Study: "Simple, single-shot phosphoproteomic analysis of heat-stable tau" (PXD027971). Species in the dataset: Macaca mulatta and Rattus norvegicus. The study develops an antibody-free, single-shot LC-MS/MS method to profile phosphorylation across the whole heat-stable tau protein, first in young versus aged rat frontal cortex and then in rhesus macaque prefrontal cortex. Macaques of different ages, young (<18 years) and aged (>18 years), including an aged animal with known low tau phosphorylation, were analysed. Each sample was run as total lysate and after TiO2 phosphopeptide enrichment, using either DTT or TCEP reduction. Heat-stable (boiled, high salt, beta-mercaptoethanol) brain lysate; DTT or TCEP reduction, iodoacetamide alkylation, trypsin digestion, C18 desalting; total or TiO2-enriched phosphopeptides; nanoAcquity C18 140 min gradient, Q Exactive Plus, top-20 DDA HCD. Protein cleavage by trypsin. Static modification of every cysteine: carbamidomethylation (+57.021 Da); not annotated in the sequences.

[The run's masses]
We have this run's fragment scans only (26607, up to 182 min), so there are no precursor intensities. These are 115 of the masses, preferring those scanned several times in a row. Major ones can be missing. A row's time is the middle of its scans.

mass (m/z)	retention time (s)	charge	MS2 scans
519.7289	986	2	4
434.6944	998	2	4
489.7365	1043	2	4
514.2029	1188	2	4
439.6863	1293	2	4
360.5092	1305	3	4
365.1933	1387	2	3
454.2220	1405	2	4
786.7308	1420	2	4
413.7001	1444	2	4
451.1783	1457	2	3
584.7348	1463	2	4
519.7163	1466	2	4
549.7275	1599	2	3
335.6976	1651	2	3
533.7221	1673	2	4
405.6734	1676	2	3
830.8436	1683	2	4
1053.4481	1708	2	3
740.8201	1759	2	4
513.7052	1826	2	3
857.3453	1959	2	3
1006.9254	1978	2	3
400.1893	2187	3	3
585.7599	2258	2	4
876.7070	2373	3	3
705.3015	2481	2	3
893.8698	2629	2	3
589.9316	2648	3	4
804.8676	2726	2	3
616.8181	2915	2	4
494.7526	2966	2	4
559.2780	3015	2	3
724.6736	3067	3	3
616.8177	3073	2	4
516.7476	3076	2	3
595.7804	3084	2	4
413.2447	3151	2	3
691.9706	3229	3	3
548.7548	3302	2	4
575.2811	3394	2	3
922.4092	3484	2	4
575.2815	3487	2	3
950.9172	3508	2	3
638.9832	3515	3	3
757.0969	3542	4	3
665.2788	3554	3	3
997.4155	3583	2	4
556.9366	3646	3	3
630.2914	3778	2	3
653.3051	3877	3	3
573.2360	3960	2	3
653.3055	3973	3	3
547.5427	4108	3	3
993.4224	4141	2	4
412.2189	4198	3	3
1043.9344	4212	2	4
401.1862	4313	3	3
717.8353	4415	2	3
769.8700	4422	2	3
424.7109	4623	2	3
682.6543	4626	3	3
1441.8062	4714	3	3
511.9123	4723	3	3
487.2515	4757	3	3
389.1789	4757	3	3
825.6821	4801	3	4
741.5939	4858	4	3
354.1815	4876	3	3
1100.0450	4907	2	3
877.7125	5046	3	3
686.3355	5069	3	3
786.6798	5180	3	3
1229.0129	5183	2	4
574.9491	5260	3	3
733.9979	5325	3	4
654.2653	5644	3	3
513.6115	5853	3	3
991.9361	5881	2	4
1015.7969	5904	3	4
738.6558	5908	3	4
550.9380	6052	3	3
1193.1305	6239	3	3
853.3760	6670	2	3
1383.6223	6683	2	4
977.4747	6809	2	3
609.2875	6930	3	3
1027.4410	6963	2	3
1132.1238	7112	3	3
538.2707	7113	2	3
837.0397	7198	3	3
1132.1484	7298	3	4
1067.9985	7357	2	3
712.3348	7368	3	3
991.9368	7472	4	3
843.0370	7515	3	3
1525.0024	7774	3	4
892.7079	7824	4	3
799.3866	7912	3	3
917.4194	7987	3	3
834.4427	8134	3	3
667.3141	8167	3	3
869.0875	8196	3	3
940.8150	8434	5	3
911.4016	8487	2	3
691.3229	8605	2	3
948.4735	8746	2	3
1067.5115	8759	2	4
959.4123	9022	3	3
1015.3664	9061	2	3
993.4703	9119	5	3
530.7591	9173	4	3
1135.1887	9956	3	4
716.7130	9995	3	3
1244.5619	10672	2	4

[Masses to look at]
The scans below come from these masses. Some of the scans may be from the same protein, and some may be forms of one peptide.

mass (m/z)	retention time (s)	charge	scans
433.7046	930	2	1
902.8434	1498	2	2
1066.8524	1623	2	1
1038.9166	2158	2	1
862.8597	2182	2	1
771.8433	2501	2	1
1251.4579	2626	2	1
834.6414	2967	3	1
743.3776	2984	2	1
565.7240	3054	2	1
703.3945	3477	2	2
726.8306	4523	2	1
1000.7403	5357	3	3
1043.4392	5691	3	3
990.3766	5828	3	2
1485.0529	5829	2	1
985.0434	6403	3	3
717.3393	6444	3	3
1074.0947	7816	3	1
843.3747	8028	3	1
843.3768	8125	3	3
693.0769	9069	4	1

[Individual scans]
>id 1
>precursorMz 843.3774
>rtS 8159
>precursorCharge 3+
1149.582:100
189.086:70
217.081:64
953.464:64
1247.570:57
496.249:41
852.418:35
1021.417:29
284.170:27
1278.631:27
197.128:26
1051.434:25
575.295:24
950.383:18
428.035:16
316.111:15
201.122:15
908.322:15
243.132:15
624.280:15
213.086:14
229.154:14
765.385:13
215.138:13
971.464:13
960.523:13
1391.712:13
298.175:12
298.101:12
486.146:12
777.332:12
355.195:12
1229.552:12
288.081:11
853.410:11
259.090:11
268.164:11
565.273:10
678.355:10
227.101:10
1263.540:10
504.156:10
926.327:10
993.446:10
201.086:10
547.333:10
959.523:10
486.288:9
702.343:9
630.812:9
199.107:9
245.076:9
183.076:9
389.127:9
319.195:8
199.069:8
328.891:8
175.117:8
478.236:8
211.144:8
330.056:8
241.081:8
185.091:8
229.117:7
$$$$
Peak annotations: 284.170 = y2 +HK; 496.249 = y4 +PD; 950.383 = y8; 1051.434 = y9 +T; 1247.570 = y11 +PV; 624.280 = y11(2+); 852.418 = y15(2+); 217.081 = b2 +SE; 389.127 = b4 +GD; 504.156 = b5 +D; 926.327 = b9; 478.236 = y4-18; 565.273 = y5-98; 678.355 = y6-98; 765.385 = y7-98; 953.464 = y9-98; 1149.582 = y11-98; 1229.552 = y11-18; 575.295 = y11-98(2+); 1278.631 = y12-98; 1391.712 = y13-98; 199.069 = b2-18; 486.146 = b5-18; 908.322 = b9-18; 1021.417 = b10-18; 1263.540 = b12-18; 189.086 = a2; 185.091 = internal PD-28; 197.128 = internal PV; 199.107 = internal EP-28; 201.122 = internal VT; 213.086 = internal PD; 215.138 = internal TL; 227.101 = internal EP; 243.132 = internal LE; 288.081 = internal GDD; 298.175 = internal PVT
Match: SEGDDYSATLLEPVTSSLS[+79.9663]PDHK - secure

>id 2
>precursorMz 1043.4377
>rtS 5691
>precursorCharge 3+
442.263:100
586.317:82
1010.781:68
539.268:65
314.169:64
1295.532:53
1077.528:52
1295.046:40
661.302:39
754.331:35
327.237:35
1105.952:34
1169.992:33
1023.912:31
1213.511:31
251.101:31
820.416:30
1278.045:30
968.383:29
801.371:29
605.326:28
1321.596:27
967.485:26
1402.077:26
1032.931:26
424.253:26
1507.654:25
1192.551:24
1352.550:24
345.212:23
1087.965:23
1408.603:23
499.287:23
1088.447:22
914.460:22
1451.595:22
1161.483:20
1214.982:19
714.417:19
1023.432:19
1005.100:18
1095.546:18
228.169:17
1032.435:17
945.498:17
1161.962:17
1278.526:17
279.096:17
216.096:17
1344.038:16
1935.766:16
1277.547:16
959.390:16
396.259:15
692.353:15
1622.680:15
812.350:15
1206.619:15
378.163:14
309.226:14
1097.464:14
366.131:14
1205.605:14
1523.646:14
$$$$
Peak annotations: 345.212 = y3 +PTK; 499.287 = y5 +GP; 586.317 = y6 +S; 914.460 = y9 +GRD; 1077.528 = y10 +Y; 539.268 = y10(2+); 1192.551 = y11 +D; 1321.596 = y12 +E; 661.302 = y12(2+); 1507.654 = y14 +AD; 754.331 = y14(2+); 1622.680 = y15 +D; 228.169 = b2 +KV; 327.237 = b3 +V; 442.263 = b4 +D; 605.326 = b5 +Y; 692.353 = b6 +S; 820.416 = b7 +Q; 967.485 = b8 +F; 1095.546 = b9 +Q; 1935.766 = y18-98; 968.383 = y18-98(2+); 1105.952 = y20-98(2+); 1169.992 = y21-98(2+); 1352.550 = y24-98(2+); 1402.077 = y25-98(2+); 309.226 = b3-18; 424.253 = b4-18; 1523.646 = b13-98; 1010.781 = precursor-98(3+); 216.096 = internal SQ; 251.101 = internal YS; 279.096 = internal DY; 314.169 = internal VVD; 366.131 = internal DYS; 378.163 = internal VDY
Match: KVVDYSQFQES[+79.9663]DDADEDYGRDSGPPTK - secure

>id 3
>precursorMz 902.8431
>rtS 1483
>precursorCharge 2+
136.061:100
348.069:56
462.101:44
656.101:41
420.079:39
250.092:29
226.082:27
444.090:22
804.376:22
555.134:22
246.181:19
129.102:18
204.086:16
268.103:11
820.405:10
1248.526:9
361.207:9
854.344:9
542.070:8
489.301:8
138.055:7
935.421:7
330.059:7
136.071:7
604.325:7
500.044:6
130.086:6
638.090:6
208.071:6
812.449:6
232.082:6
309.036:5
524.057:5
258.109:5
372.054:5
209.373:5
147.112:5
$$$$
Peak annotations: 147.112 = y1 +K; 246.181 = y2 +V; 361.207 = y3 +D; 489.301 = y4 +K; 604.325 = y5 +D; 820.405 = y7 +SE; 935.421 = y8 +D; 129.102 = y1-18; 130.086 = y1-17; 1248.526 = y11-98
Match: NSQEDS[+79.9663]EDSEDKDVK - favoured / NS[+79.9663]QEDSEDSEDKDVK - outside chance
The fragments leave the site open.

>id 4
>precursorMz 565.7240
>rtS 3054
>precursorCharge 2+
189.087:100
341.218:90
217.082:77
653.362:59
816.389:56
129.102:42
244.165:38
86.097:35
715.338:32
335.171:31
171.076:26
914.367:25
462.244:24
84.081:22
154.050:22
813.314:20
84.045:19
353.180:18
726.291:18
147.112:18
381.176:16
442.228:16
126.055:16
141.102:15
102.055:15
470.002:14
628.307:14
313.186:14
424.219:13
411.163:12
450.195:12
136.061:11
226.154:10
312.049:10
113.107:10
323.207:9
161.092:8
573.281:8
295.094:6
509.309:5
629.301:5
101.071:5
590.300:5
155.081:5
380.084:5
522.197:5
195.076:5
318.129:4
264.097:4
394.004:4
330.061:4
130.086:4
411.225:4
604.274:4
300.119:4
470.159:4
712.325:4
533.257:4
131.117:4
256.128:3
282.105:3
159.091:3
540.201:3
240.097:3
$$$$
Peak annotations: 147.112 = y1 +K; 244.165 = y2 +P; 411.163 = y3 +S[+79.9663]; 540.201 = y4 +E; 726.291 = y5 +W; 813.314 = y6 +S; 914.367 = y7 +T; 217.082 = b2 +SE; 318.129 = b3 +T; 129.102 = y1-18; 130.086 = y1-17; 226.154 = y2-18; 313.186 = y3-98; 442.228 = y4-98; 522.197 = y4-18; 628.307 = y5-98; 715.338 = y6-98; 816.389 = y7-98; 300.119 = b3-18; 189.087 = a2; 84.045 = immonium E-18; 84.081 = immonium K-17; 102.055 = immonium E; 159.091 = immonium W
Match: SETSWES[+79.9663]PK - secure

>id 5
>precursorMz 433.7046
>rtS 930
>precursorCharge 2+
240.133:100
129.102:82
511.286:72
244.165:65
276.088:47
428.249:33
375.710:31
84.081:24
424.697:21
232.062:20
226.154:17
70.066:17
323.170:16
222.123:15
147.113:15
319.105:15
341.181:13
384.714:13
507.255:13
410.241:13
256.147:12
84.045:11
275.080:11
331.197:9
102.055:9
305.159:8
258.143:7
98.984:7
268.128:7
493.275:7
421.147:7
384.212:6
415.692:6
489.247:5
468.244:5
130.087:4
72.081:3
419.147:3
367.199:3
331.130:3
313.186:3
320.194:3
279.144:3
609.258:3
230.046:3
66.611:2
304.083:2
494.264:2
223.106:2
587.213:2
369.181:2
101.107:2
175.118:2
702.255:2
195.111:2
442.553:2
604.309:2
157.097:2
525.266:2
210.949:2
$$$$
Peak annotations: 147.113 = y1 +K; 244.165 = y2 +P; 331.197 = y3 +S; 428.249 = y4 +P; 609.258 = y5 +T[+79.9663]; 369.181 = y6(2+) +K; 258.143 = b2 +EK; 129.102 = y1-18; 130.087 = y1-17; 226.154 = y2-18; 313.186 = y3-18; 410.241 = y4-18; 511.286 = y5-98; 256.147 = y5-98(2+); 320.194 = y6-98(2+); 240.133 = b2-18; 341.181 = b3-98; 421.147 = b3-18; 525.266 = b5-98; 102.055 = a1; 384.714 = precursor-98(2+); 424.697 = precursor-18(2+); 70.066 = immonium P; 84.045 = immonium E-18; 84.081 = immonium K-17; 101.107 = immonium K
Match: EKT[+79.9663]PSPK - secure

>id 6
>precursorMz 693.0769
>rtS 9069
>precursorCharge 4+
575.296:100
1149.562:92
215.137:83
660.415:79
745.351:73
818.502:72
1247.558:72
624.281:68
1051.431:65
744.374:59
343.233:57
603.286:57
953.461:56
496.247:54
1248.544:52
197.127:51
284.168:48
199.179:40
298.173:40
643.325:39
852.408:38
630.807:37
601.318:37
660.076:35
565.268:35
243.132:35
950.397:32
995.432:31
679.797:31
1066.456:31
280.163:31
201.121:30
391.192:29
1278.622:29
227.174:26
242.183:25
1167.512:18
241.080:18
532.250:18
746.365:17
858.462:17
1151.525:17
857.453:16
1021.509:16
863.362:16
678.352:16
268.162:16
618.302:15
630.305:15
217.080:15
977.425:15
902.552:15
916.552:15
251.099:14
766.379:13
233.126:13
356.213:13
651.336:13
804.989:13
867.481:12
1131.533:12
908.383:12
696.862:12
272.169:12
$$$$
Relative to scan 1, this peptide measures about 241.17 Da heavier. The peaks in common include that scan's y2, y4, y8, y9, y11, y11(2+) and y15(2+). Shifted by that mass: scan 1's b4 to 630.305 (b6 here), b9 to 1167.512 (b11 here).
Peak annotations: 284.168 = y2 +HK; 496.247 = y4 +PD; 863.362 = y7 +SLS[+79.9663]; 950.397 = y8 +S; 1051.431 = y9 +T; 1247.558 = y11 +PV; 624.281 = y11(2+); 852.408 = y15(2+); 242.183 = b2 +LK; 630.305 = b6; 745.351 = b7 +D; 908.383 = b8 +Y; 995.432 = b9 +S; 1066.456 = b10 +A; 1167.512 = b11 +T; 565.268 = y5-98; 678.352 = y6-98; 953.461 = y9-98; 1149.562 = y11-98; 575.296 = y11-98(2+); 1278.622 = y12-98; 679.797 = y12-18(2+); 1021.509 = y19-98(2+); 977.425 = b9-18; 197.127 = internal PV; 199.179 = internal LL-28; 201.121 = internal VT; 215.137 = internal TL; 217.080 = internal SE; 227.174 = internal LL; 243.132 = internal LE; 251.099 = internal YS; 280.163 = internal PVT-18; 298.173 = internal PVT; 356.213 = internal LLE
Match: LKSEGDDYSATLLEPVTSSLS[+79.9663]PDHK - secure

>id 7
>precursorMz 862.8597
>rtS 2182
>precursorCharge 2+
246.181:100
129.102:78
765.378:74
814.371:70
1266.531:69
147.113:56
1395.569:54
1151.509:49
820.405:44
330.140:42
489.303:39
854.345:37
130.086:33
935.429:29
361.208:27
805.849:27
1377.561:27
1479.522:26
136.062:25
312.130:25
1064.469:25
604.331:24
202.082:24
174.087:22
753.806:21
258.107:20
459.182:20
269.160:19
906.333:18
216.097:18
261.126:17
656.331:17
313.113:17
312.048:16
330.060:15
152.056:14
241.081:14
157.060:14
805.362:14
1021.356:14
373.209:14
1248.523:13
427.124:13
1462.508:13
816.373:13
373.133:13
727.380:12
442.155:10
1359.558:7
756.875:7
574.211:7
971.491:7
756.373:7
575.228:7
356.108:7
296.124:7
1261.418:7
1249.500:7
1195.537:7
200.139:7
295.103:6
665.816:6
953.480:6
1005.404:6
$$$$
Peak annotations: 147.113 = y1 +K; 246.181 = y2 +V; 361.208 = y3 +D; 489.303 = y4 +K; 604.331 = y5 +D; 820.405 = y7 +SE; 935.429 = y8 +D; 1064.469 = y9 +E; 1151.509 = y10 +S; 1266.531 = y11 +D; 1395.569 = y12 +E; 202.082 = b2 +NS; 330.140 = b3 +Q; 459.182 = b4 +E; 574.211 = b5 +D; 1479.522 = b13; 129.102 = y1-18; 130.086 = y1-17; 1248.523 = y11-18; 1249.500 = y11-17; 1377.561 = y12-18; 753.806 = y13-17(2+); 312.130 = b3-18; 313.113 = b3-17; 442.155 = b4-17; 1462.508 = b13-17; 174.087 = a2; 854.345 = precursor-17(2+); 216.097 = internal SQ; 258.107 = internal QE; 373.133 = internal QED
Match: NSQEDSEDSEDKDVK - secure

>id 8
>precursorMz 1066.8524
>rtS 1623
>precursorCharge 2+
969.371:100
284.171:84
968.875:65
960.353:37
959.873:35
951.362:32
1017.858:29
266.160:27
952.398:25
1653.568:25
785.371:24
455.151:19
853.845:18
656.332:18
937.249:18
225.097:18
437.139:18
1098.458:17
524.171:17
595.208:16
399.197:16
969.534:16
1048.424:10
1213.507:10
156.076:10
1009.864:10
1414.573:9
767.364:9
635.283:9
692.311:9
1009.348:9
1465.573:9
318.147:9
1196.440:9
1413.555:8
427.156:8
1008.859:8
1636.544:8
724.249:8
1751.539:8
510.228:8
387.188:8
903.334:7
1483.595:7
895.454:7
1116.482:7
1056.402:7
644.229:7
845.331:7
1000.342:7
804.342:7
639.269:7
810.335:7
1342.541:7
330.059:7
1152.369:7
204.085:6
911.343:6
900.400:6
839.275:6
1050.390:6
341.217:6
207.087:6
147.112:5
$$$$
Peak annotations: 147.112 = y1 +K; 284.171 = y2 +H; 399.197 = y3 +D; 656.332 = y5 +KE; 785.371 = y6 +E; 900.400 = y7 +D; 1196.440 = y9 +S[+79.9663]E; 1009.348 = y16(2+); 455.151 = b4; 937.249 = b8; 266.160 = y2-18; 510.228 = y4-18; 767.364 = y6-18; 1098.458 = y9-98; 1213.507 = y10-98; 1342.541 = y11-98; 1413.555 = y12-98; 960.353 = y16-98(2+); 1000.342 = y16-18(2+); 437.139 = b4-18; 524.171 = b5-98; 595.208 = b6-98; 724.249 = b7-98; 839.275 = b8-98; 1636.544 = b14-98; 1751.539 = b15-98; 427.156 = a4; 1017.858 = precursor-98(2+); 207.087 = internal SH-18; 225.097 = internal SH; 387.188 = internal EKE
Match: DDSHS[+79.9663]AEDS[+79.9663]EDEKEDHK - secure

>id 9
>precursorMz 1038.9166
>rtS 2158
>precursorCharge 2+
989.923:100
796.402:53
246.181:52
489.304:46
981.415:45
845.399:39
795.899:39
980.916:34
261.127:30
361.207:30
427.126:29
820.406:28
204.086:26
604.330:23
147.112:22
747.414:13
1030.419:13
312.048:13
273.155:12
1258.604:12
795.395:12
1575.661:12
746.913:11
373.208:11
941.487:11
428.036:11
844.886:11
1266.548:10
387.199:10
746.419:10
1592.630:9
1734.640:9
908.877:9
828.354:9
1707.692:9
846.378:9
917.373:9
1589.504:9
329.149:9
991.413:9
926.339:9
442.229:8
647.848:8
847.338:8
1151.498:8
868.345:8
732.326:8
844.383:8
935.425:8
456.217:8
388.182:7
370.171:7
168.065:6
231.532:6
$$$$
Against scan 7, this peptide measures about 352.11 Da heavier. The peaks in common include scan 7's y2, y3, y4, y5, y7, y8, y10 and y11. Moved by the same mass: scan 7's b5 to 926.339 (b8 here).
Peak annotations: 147.112 = y1 +K; 246.181 = y2 +V; 361.207 = y3 +D; 489.304 = y4 +K; 604.330 = y5 +D; 820.406 = y7 +SE; 935.425 = y8 +D; 1151.498 = y10 +SE; 1266.548 = y11 +D; 273.155 = b3 +SGK; 387.199 = b4 +N; 926.339 = b8; 1592.630 = y14-98; 370.171 = b4-17; 456.217 = b5-98; 828.354 = b8-98; 989.923 = precursor-98(2+)
Match: SGKNS[+79.9663]QEDSEDSEDKDVK - secure

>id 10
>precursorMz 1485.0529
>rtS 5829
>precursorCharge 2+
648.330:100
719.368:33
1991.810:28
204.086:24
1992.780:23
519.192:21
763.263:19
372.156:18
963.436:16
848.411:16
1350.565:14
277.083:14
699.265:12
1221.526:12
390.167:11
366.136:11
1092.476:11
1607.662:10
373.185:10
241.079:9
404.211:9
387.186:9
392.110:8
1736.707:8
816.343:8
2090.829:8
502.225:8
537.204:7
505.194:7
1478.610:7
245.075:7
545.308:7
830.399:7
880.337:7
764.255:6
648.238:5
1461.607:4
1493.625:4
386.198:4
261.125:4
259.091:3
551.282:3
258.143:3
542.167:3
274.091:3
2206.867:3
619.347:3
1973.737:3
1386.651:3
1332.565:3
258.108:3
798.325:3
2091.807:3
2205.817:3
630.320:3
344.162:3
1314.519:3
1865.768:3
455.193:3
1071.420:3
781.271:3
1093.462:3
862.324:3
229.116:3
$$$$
Peak annotations: 404.211 = y3 +QEK; 551.282 = y4 +F; 648.330 = y5 +P; 719.368 = y6 +A; 848.411 = y7 +E; 963.436 = y8 +D; 1092.476 = y9 +E; 1221.526 = y10 +E; 1350.565 = y11 +E; 1478.610 = y12 +Q; 1607.662 = y13 +E; 1736.707 = y14 +E; 1865.768 = y15 +E; 277.083 = b2 +EM[+15.9949]; 390.167 = b3 +L; 537.204 = b4 +M[+15.9949]; 781.271 = b6 +ED; 880.337 = b7 +V; 258.143 = y2-18; 386.198 = y3-18; 387.186 = y3-17; 630.320 = y5-18; 830.399 = y7-18; 1332.565 = y11-18; 1461.607 = y12-17; 1991.810 = y17-98; 372.156 = b3-18; 519.192 = b4-18; 648.238 = b5-18; 763.263 = b6-18; 816.343 = b7-64; 862.324 = b7-18; 241.079 = internal EE-18; 245.075 = internal ED; 258.108 = internal EQ; 259.091 = internal EE; 261.125 = internal M[+15.9949]L; 373.185 = internal PFQ; 392.110 = internal M[+15.9949]ED; 502.225 = internal PFQE; 505.194 = internal LM[+15.9949]ED
Match: EM[+15.9949]LM[+15.9949]EDVGS[+79.9663]EEEQEEEDEAPFQEK - secure

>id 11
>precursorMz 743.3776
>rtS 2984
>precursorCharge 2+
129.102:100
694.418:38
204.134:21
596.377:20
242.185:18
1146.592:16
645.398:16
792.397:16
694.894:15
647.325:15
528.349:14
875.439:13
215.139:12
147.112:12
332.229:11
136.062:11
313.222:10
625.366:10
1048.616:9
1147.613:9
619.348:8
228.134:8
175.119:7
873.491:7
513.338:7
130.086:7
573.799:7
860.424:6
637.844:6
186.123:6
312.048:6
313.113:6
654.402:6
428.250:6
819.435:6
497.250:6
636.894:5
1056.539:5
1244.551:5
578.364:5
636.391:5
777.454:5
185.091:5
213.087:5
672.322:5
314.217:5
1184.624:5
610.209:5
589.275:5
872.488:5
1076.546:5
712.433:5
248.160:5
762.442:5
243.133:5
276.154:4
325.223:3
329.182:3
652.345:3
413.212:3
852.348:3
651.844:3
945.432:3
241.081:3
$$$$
Peak annotations: 147.112 = y1 +K; 204.134 = y2 +G; 332.229 = y3 +K; 528.349 = y5 +PV; 792.397 = y7 +PS[+79.9663]; 242.185 = b2 +LK; 313.222 = b3 +A; 513.338 = b5 +TV; 129.102 = y1-18; 130.086 = y1-17; 186.123 = y2-18; 314.217 = y3-18; 694.418 = y7-98; 875.439 = y8-98; 1146.592 = y11-98; 573.799 = y11-98(2+); 637.844 = y12-98(2+); 596.377 = b6-98; 860.424 = b8-98; 1056.539 = b10-98; 325.223 = internal PVK; 589.275 = internal PS[+79.9663]PVK
Match: LKATVT[+79.9663]PS[+79.9663]PVKGK - secure

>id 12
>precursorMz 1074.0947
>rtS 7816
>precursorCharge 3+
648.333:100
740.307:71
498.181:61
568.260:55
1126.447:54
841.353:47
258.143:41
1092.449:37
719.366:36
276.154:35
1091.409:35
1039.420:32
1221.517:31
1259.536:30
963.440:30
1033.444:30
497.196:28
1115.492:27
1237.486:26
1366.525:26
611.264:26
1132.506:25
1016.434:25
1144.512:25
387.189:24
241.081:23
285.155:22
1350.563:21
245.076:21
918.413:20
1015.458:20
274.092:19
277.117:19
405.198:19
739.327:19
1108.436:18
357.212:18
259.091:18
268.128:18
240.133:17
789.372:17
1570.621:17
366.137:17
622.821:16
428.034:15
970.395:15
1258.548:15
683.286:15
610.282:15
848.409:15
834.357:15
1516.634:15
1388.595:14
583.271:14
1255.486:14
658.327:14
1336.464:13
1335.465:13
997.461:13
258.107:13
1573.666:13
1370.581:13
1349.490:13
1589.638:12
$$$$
Compared with scan 10, the neutral mass is about 251.17 Da heavier. Shared peaks include that scan's y5, y6, y7, y8, y10 and y11.
Peak annotations: 276.154 = y2 +EK; 648.333 = y5 +PFQ; 719.366 = y6 +A; 848.409 = y7 +E; 963.440 = y8 +D; 1221.517 = y10 +EE; 611.264 = y10(2+); 1350.563 = y11 +E; 258.143 = y2-18; 387.189 = y3-17; 1589.638 = y13-18
Match: [-17.0265]-QREMLM[+15.9949]EDVGS[+79.9663]EEEQEEEDEAPFQEK - favoured / [-17.0265]-QREM[+15.9949]LMEDVGS[+79.9663]EEEQEEEDEAPFQEK - outside chance
The fragments leave the site open.
Likely also present: QGVDDIEKFEDEGAGFEES[+79.9663]SETGDYEEK, 3+, precursor 1073.76. Ions: 285.155 = b3; 405.198 = y3; 568.260 = y4; 683.286 = y5; 740.307 = y6; 841.353 = y7; 970.395 = y8

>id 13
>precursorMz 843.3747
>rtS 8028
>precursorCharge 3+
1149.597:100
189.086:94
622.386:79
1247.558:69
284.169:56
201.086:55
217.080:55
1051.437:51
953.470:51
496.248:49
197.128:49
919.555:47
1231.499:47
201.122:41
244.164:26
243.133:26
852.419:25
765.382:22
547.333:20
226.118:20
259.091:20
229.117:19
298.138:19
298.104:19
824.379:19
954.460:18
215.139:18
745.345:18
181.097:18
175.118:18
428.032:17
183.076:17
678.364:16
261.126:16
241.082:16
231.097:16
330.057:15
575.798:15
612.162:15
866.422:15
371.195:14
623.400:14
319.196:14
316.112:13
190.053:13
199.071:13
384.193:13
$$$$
Same precursor as scan 1, but 2 min earlier. The peaks in common include that scan's b2, y2, y4, y9 and y11.
Peak annotations: 284.169 = y2 +HK; 496.248 = y4 +PD; 1051.437 = y9; 1247.558 = y11 +PV; 745.345 = y13(2+) +LE; 217.080 = b2 +SE; 765.382 = y7-98; 953.470 = y9-98; 199.071 = b2-18; 189.086 = a2; 197.128 = internal PV; 201.122 = internal VT; 215.139 = internal TL; 243.133 = internal LE
Match: SEGDDYSATLLEPVTSSLS[+79.9663]PDHK - probable / SEGDDYSATLLEPVTSS[+79.9663]LSPDHK - outside chance
The fragments leave the site open.

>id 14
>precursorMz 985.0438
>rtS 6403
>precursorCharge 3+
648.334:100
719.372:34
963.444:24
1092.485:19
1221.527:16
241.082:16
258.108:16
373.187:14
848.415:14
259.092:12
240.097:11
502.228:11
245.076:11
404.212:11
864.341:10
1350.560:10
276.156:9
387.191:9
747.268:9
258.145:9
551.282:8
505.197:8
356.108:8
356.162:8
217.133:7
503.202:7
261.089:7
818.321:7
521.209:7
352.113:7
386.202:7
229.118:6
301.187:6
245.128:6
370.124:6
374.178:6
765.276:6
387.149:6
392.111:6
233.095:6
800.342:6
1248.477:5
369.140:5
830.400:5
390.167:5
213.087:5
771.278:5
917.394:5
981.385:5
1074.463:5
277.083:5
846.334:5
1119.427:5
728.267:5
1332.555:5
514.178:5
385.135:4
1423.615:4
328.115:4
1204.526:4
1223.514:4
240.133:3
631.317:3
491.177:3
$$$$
Against scan 10, the neutral mass is about 15.98 Da lighter. The peaks in common include scan 10's y4, y5, y6, y7, y8, y9, y10 and y11. Shifted by that mass: scan 10's b3 to 374.178, b6 to 765.276, b7 to 864.341.
Peak annotations: 276.156 = y2 +EK; 404.212 = y3 +Q; 551.282 = y4 +F; 648.334 = y5 +P; 719.372 = y6 +A; 848.415 = y7 +E; 963.444 = y8 +D; 1092.485 = y9 +E; 1221.527 = y10 +E; 1350.560 = y11 +E; 261.089 = b2 +EM; 374.178 = b3 +L; 521.209 = b4 +M[+15.9949]; 765.276 = b6 +ED; 864.341 = b7 +V; 258.145 = y2-18; 386.202 = y3-18; 387.191 = y3-17; 830.400 = y7-18; 1074.463 = y9-18; 1332.555 = y11-18; 356.162 = b3-18; 503.202 = b4-18; 747.268 = b6-18; 846.334 = b7-18; 1119.427 = b10-98; 1248.477 = b11-98; 233.095 = a2; 217.133 = internal PF-28; 240.097 = internal EQ-18; 241.082 = internal EE-18; 245.076 = internal ED; 245.128 = internal PF; 258.108 = internal EQ; 259.092 = internal EE; 277.083 = internal M[+15.9949]E; 369.140 = internal EEQ-18; 373.187 = internal PFQ; 387.149 = internal EEQ; 390.167 = internal LM[+15.9949]E; 392.111 = internal M[+15.9949]ED; 491.177 = internal M[+15.9949]EDV; 502.228 = internal PFQE; 505.197 = internal LM[+15.9949]ED
Match: EMLM[+15.9949]EDVGS[+79.9663]EEEQEEEDEAPFQEK - probable / EM[+15.9949]LMEDVGS[+79.9663]EEEQEEEDEAPFQEK - outside chance
The fragments leave the site open.

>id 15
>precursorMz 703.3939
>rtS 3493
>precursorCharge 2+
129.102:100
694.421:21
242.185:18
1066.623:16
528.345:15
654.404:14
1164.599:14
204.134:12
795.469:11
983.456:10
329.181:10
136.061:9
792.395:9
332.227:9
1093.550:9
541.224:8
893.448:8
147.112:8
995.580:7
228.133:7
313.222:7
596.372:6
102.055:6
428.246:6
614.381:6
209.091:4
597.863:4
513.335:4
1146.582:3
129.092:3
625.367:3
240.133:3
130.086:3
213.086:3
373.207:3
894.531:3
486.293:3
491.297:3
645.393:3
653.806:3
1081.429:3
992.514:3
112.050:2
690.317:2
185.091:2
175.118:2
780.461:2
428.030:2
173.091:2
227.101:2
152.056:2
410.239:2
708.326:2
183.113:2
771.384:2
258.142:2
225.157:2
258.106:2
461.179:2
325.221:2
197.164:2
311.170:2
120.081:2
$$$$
Compared with scan 11, this peptide measures about 79.97 Da lighter. The peaks in common include scan 11's b2, b3, b5, y1, y2, y3, y5 and y7.
Peak annotations: 147.112 = y1 +K; 204.134 = y2 +G; 332.227 = y3 +K; 528.345 = y5 +PV; 792.395 = y7 +PS[+79.9663]; 893.448 = y8 +T; 992.514 = y9 +V; 1093.550 = y10 +T; 1164.599 = y11 +A; 242.185 = b2 +LK; 313.222 = b3 +A; 513.335 = b5 +TV; 614.381 = b6 +T; 129.102 = y1-18; 130.086 = y1-17; 795.469 = y8-98; 894.531 = y9-98; 995.580 = y10-98; 1066.623 = y11-98; 1146.582 = y11-18; 597.863 = y12-98(2+); 225.157 = b2-17; 596.372 = b6-18; 694.421 = b7-17; 780.461 = b8-98; 654.404 = precursor-98(2+); 173.091 = internal AT; 325.221 = internal PVK; 373.207 = internal ATVT; 461.179 = internal PS[+79.9663]PV
Match: LKATVTPS[+79.9663]PVKGK - secure

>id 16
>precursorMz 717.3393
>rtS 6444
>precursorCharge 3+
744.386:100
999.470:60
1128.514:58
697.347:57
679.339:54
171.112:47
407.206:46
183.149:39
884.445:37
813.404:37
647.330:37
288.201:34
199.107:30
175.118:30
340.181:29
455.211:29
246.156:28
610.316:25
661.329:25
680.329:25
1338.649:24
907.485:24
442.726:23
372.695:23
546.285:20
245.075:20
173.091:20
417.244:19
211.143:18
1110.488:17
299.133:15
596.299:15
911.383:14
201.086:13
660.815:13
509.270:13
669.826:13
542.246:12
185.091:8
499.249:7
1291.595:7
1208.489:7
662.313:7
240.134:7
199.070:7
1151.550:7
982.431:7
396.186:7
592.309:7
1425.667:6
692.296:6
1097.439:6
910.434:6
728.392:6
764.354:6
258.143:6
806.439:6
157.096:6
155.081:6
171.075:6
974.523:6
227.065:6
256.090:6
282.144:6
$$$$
Peak annotations: none
Match: no confident match

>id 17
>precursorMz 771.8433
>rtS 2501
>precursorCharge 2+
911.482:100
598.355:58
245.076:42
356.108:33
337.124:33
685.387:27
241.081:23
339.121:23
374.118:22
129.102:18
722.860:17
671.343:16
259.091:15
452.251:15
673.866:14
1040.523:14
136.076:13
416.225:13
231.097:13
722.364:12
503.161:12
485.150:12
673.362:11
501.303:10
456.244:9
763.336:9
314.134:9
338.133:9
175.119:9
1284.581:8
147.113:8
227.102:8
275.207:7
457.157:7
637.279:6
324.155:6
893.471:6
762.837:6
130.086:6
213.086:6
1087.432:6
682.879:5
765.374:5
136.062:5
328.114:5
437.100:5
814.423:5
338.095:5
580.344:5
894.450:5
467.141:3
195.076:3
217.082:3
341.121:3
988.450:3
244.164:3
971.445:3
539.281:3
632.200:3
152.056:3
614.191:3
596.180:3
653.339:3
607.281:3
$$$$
Peak annotations: 147.113 = y1 +K; 275.207 = y2 +K; 501.303 = y4 +PE; 598.355 = y5 +P; 685.387 = y6 +S; 814.423 = y7 +E; 911.482 = y8 +P; 456.244 = y8(2+); 1040.523 = y9 +E; 259.091 = b2 +EE; 374.118 = b3 +D; 503.161 = b4 +E; 632.200 = b5 +E; 129.102 = y1-18; 130.086 = y1-17; 580.344 = y5-18; 893.471 = y8-18; 894.450 = y8-17; 241.081 = b2-18; 356.108 = b3-18; 485.150 = b4-18; 614.191 = b5-18; 231.097 = a2; 762.837 = precursor-18(2+); 763.336 = precursor-17(2+); 217.082 = internal ES; 227.102 = internal EP; 245.076 = internal ED; 314.134 = internal PES; 324.155 = internal PPE; 452.251 = internal PPEK; 637.279 = internal PESPPE
Match: EEDEEPESPPEKK - secure

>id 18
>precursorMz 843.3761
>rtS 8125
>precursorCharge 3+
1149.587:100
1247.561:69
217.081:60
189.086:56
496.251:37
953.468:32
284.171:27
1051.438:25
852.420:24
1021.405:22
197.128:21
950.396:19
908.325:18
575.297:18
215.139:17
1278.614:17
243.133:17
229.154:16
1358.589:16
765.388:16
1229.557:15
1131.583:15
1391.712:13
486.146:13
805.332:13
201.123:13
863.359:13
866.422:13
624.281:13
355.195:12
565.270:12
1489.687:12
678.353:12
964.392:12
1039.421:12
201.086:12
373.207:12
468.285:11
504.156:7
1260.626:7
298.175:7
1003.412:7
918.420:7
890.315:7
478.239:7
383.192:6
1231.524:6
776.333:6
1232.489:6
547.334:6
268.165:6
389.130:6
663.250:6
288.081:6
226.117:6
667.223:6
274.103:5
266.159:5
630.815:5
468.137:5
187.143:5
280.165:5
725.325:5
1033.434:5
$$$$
The same precursor as scan 1. The peaks in common include scan 1's b5, y2, y4, y8, y9, y11, y11(2+) and y15(2+).
Peak annotations: 284.171 = y2 +HK; 496.251 = y4 +PD; 663.250 = y5 +S[+79.9663]; 776.333 = y6 +L; 863.359 = y7 +S; 950.396 = y8 +S; 1051.438 = y9 +T; 1247.561 = y11 +PV; 624.281 = y11(2+); 1489.687 = y13 +LE; 852.420 = y15(2+) +TL; 217.081 = b2 +SE; 274.103 = b3 +G; 389.130 = b4 +D; 504.156 = b5 +D; 667.223 = b6 +Y; 1039.421 = b10; 266.159 = y2-18; 478.239 = y4-18; 565.270 = y5-98; 678.353 = y6-98; 765.388 = y7-98; 383.192 = y7-98(2+); 953.468 = y9-98; 1033.434 = y9-18; 1149.587 = y11-98; 1229.557 = y11-18; 575.297 = y11-98(2+); 1278.614 = y12-98; 1358.589 = y12-18; 1391.712 = y13-98; 486.146 = b5-18; 908.325 = b9-18; 1021.405 = b10-18; 189.086 = a2; 187.143 = internal TL-28; 197.128 = internal PV; 201.123 = internal VT; 215.139 = internal TL; 243.133 = internal LE; 280.165 = internal PVT-18; 288.081 = internal GDD; 298.175 = internal PVT; 373.207 = internal SATL
Match: SEGDDYSATLLEPVTSSLS[+79.9663]PDHK - secure

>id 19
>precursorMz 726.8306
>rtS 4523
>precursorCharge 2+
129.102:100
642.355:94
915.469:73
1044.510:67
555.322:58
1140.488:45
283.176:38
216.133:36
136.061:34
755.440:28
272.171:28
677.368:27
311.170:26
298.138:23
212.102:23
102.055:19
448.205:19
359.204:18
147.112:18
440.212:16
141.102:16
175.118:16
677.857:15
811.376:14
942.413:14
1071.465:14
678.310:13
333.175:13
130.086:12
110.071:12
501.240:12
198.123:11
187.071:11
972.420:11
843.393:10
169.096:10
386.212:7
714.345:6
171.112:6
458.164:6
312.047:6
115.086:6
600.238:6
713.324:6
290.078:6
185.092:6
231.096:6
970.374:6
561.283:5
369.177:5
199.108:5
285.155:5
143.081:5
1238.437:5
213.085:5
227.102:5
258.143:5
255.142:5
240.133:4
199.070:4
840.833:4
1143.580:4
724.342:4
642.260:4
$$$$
Peak annotations: 175.118 = y1 +R; 272.171 = y2 +P; 359.204 = y3 +S; 555.322 = y5 +PV; 642.355 = y6 +S; 755.440 = y7 +I; 915.469 = y8 +C; 1044.510 = y9 +E; 1143.580 = y10 +V; 143.081 = b2 +AA; 255.142 = y2-17; 212.102 = b3-98; 311.170 = b4-98; 440.212 = b5-98; 600.238 = b6-98; 713.324 = b7-98; 115.086 = a2; 185.092 = internal SP; 290.078 = internal EC; 102.055 = immonium E
Match: AAS[+79.9663]VECISPVSPR - secure

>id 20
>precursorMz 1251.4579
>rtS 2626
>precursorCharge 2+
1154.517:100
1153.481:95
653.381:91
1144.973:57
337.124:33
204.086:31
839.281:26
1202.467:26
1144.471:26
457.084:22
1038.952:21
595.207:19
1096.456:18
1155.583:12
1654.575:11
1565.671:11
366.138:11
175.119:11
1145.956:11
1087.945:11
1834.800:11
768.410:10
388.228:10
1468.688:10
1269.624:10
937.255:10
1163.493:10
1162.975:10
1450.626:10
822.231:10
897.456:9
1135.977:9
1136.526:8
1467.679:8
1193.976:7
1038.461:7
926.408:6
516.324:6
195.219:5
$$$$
Against scan 8, this peptide measures about 369.21 Da heavier. Shared peaks include that scan's b8. Moved by the same mass: that scan's y1 to 516.324 (y4 here), y2 to 653.381 (y5 here), y3 to 768.410 (y6 here), y7 to 1269.624 (y10 here), y9 to 1565.671 (y12 here).
Peak annotations: 175.119 = y1 +R; 388.228 = y3 +NV; 516.324 = y4 +K; 653.381 = y5 +H; 768.410 = y6 +D; 897.456 = y7 +E; 1269.624 = y10 +DEK; 1565.671 = y12 +S[+79.9663]E; 822.231 = b7; 937.255 = b8 +D; 1467.679 = y12-98; 1144.973 = y19-98(2+); 595.207 = b6-98; 839.281 = b8-98; 1202.467 = precursor-98(2+); 1468.688 = y12-98 13C
Match: DDS[+79.9663]HSAEDS[+79.9663]EDEKEDHKNVR - uncertain / DDSHS[+79.9663]AEDS[+79.9663]EDEKEDHKNVR - uncertain
The fragments leave the site open.

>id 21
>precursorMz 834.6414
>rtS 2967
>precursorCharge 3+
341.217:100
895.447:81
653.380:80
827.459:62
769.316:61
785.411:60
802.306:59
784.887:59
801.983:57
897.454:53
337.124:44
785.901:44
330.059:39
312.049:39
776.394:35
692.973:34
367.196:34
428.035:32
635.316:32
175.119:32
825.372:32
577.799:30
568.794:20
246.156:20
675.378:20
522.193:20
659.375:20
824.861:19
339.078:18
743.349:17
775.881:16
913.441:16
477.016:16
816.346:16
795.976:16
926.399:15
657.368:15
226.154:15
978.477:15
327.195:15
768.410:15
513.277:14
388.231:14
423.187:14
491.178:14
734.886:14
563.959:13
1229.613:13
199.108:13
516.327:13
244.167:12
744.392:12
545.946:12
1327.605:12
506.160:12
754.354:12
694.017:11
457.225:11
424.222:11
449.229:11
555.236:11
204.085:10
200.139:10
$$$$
Against scan 8, this peptide measures about 369.21 Da heavier. Moved by the same mass: scan 8's y1 to 516.327 (y4 here), y2 to 653.380 (y5 here), y3 to 768.410 (y6 here).
Peak annotations: 175.119 = y1 +R; 388.231 = y3 +NV; 516.327 = y4 +K; 653.380 = y5 +H; 327.195 = y5(2+); 768.410 = y6 +D; 897.454 = y7 +E; 449.229 = y7(2+); 513.277 = y8(2+) +K; 577.799 = y9(2+) +E; 635.316 = y10(2+) +D; 743.349 = y12(2+) +SE; 568.794 = y9-18(2+); 801.983 = precursor-98(3+)
Match: DDS[+79.9663]HS[+79.9663]AEDSEDEKEDHKNVR - probable

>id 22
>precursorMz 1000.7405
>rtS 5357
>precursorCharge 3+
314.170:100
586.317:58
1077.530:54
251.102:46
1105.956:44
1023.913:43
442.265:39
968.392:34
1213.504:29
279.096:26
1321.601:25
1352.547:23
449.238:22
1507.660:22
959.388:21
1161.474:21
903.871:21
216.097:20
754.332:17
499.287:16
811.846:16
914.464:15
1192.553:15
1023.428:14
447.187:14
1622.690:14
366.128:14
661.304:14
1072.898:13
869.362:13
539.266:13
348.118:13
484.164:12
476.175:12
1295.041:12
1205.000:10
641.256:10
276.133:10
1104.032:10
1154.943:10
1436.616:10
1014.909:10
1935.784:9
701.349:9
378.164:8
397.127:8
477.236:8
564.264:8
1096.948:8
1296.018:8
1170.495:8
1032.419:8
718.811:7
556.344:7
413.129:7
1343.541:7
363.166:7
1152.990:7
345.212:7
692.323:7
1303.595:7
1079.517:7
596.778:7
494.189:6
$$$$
Relative to scan 2, this peptide measures about 128.09 Da lighter. Shared peaks include that scan's y10, y10(2+), y11, y12, y12(2+), y14, y14(2+) and y15. Shifted by that mass: that scan's b4 to 314.170 (b3 here), b5 to 477.236 (b4 here), b6 to 564.264 (b5 here), b7 to 692.323 (b6 here).
Peak annotations: 345.212 = y3 +PTK; 442.265 = y4 +P; 499.287 = y5 +G; 586.317 = y6 +S; 701.349 = y7 +D; 914.464 = y9 +GR; 1077.530 = y10 +Y; 539.266 = y10(2+); 1192.553 = y11 +D; 596.778 = y11(2+); 1321.601 = y12 +E; 661.304 = y12(2+); 1436.616 = y13 +D; 718.811 = y13(2+); 1507.660 = y14 +A; 754.332 = y14(2+); 1622.690 = y15 +D; 811.846 = y15(2+); 869.362 = y16(2+) +D; 1154.943 = y20(2+); 314.170 = b3 +VVD; 477.236 = b4 +Y; 564.264 = b5 +S; 692.323 = b6 +Q; 1303.595 = y12-18; 903.871 = y17-98(2+); 1935.784 = y18-98; 968.392 = y18-98(2+); 1032.419 = y19-98(2+); 1072.898 = y19-17(2+); 1105.956 = y20-98(2+); 1213.504 = y22-98(2+); 1295.041 = y23-98(2+); 1352.547 = y24-98(2+); 449.238 = a4; 216.097 = internal SQ; 251.102 = internal YS; 276.133 = internal QF; 279.096 = internal DY; 348.118 = internal DYS-18; 363.166 = internal SQF; 366.128 = internal DYS; 378.164 = internal VDY; 494.189 = internal DYSQ
Match: VVDYSQFQES[+79.9663]DDADEDYGRDSGPPTK - secure

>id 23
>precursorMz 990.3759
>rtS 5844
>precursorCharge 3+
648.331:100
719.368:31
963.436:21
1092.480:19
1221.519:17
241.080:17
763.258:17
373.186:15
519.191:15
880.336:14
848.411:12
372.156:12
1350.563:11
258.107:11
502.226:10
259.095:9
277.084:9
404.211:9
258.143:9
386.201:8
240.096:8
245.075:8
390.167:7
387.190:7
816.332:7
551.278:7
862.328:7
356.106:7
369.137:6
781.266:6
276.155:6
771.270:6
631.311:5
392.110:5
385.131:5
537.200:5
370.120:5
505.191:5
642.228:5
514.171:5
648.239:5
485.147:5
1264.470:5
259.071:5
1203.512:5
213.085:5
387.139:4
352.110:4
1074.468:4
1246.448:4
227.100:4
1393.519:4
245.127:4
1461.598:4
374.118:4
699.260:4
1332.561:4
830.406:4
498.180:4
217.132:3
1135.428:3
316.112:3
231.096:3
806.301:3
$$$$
Same neutral mass as scan 10, in a different charge state and at about the same time. The peaks in common include that scan's y4, y5, y6, y7, y8, y9, y10 and y11.
Peak annotations: 276.155 = y2 +EK; 404.211 = y3 +Q; 551.278 = y4 +F; 648.331 = y5 +P; 719.368 = y6 +A; 848.411 = y7 +E; 963.436 = y8 +D; 1092.480 = y9 +E; 1221.519 = y10 +E; 1350.563 = y11 +E; 277.084 = b2 +EM[+15.9949]; 390.167 = b3 +L; 537.200 = b4 +M[+15.9949]; 781.266 = b6 +ED; 880.336 = b7 +V; 258.143 = y2-18; 386.201 = y3-18; 387.190 = y3-17; 631.311 = y5-17; 830.406 = y7-18; 1074.468 = y9-18; 1203.512 = y10-18; 1332.561 = y11-18; 1461.598 = y12-17; 213.085 = b2-64; 259.071 = b2-18; 372.156 = b3-18; 519.191 = b4-18; 648.239 = b5-18; 763.258 = b6-18; 862.328 = b7-18; 1135.428 = b10-98; 1264.470 = b11-98; 217.132 = internal PF-28; 240.096 = internal EQ-18; 245.075 = internal ED; 245.127 = internal PF; 258.107 = internal EQ; 316.112 = internal DEA; 356.106 = internal EED-18; 373.186 = internal PFQ; 374.118 = internal EED; 392.110 = internal M[+15.9949]ED; 502.226 = internal PFQE; 505.191 = internal LM[+15.9949]ED
Match: EM[+15.9949]LM[+15.9949]EDVGS[+79.9663]EEEQEEEDEAPFQEK - secure

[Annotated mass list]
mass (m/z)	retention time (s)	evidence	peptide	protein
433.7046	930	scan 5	EKT[+79.9663]PSPK	NUCKS1
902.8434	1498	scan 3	NSQEDS[+79.9663]EDSEDKDVK (site uncertain)	NUCKS1
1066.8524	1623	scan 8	DDSHS[+79.9663]AEDS[+79.9663]EDEKEDHK	NUCKS1
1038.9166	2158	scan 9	SGKNS[+79.9663]QEDSEDSEDKDVK	NUCKS1
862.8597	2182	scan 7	NSQEDSEDSEDKDVK	NUCKS1
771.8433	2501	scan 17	EEDEEPESPPEKK	NUCKS1
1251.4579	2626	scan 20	DDS[+79.9663]HSAEDS[+79.9663]EDEKEDHKNVR (site uncertain)	NUCKS1
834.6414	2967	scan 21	DDS[+79.9663]HS[+79.9663]AEDSEDEKEDHKNVR	NUCKS1
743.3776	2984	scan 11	LKATVT[+79.9663]PS[+79.9663]PVKGK	NUCKS1
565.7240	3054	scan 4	SETSWES[+79.9663]PK	MTDH
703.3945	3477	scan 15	LKATVTPS[+79.9663]PVKGK	NUCKS1
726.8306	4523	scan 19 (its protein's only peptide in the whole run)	AAS[+79.9663]VECISPVSPR	SHC3 (rests on one peptide)
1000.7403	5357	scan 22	VVDYSQFQES[+79.9663]DDADEDYGRDSGPPTK	NUCKS1
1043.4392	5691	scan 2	KVVDYSQFQES[+79.9663]DDADEDYGRDSGPPTK	NUCKS1
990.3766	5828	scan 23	EM[+15.9949]LM[+15.9949]EDVGS[+79.9663]EEEQEEEDEAPFQEK	NUCKS1
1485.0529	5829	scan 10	EM[+15.9949]LM[+15.9949]EDVGS[+79.9663]EEEQEEEDEAPFQEK	NUCKS1
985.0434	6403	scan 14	EMLM[+15.9949]EDVGS[+79.9663]EEEQEEEDEAPFQEK (site uncertain)	NUCKS1
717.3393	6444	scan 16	unknown	-
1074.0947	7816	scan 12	[-17.0265]-QREMLM[+15.9949]EDVGS[+79.9663]EEEQEEEDEAPFQEK (site uncertain)	NUCKS1
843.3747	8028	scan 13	SEGDDYSATLLEPVTSSLS[+79.9663]PDHK (site uncertain)	PALM2AKAP2
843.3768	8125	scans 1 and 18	SEGDDYSATLLEPVTSSLS[+79.9663]PDHK	PALM2AKAP2
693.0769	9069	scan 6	LKSEGDDYSATLLEPVTSSLS[+79.9663]PDHK	PALM2AKAP2

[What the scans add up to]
- Scans 1, 6, 13 and 18: 2 peptides of PALM2 and AKAP2 fusion (PALM2AKAP2, F7C0F7). These scans cover residues 438-462 of its 1328 residues.
- Scans 2, 3, 5, 7, 8, 9, 10, 11, 12, 14, 15, 17, 20, 21, 22 and 23: 11 peptides of Nuclear casein kinase and cyclin dependent kinase substrate 1 (NUCKS1, A0A5F7ZFR6). These scans cover residues 14-40, 55-72, 76-95, 108-133, 179-191 and 205-224 of its 248 residues.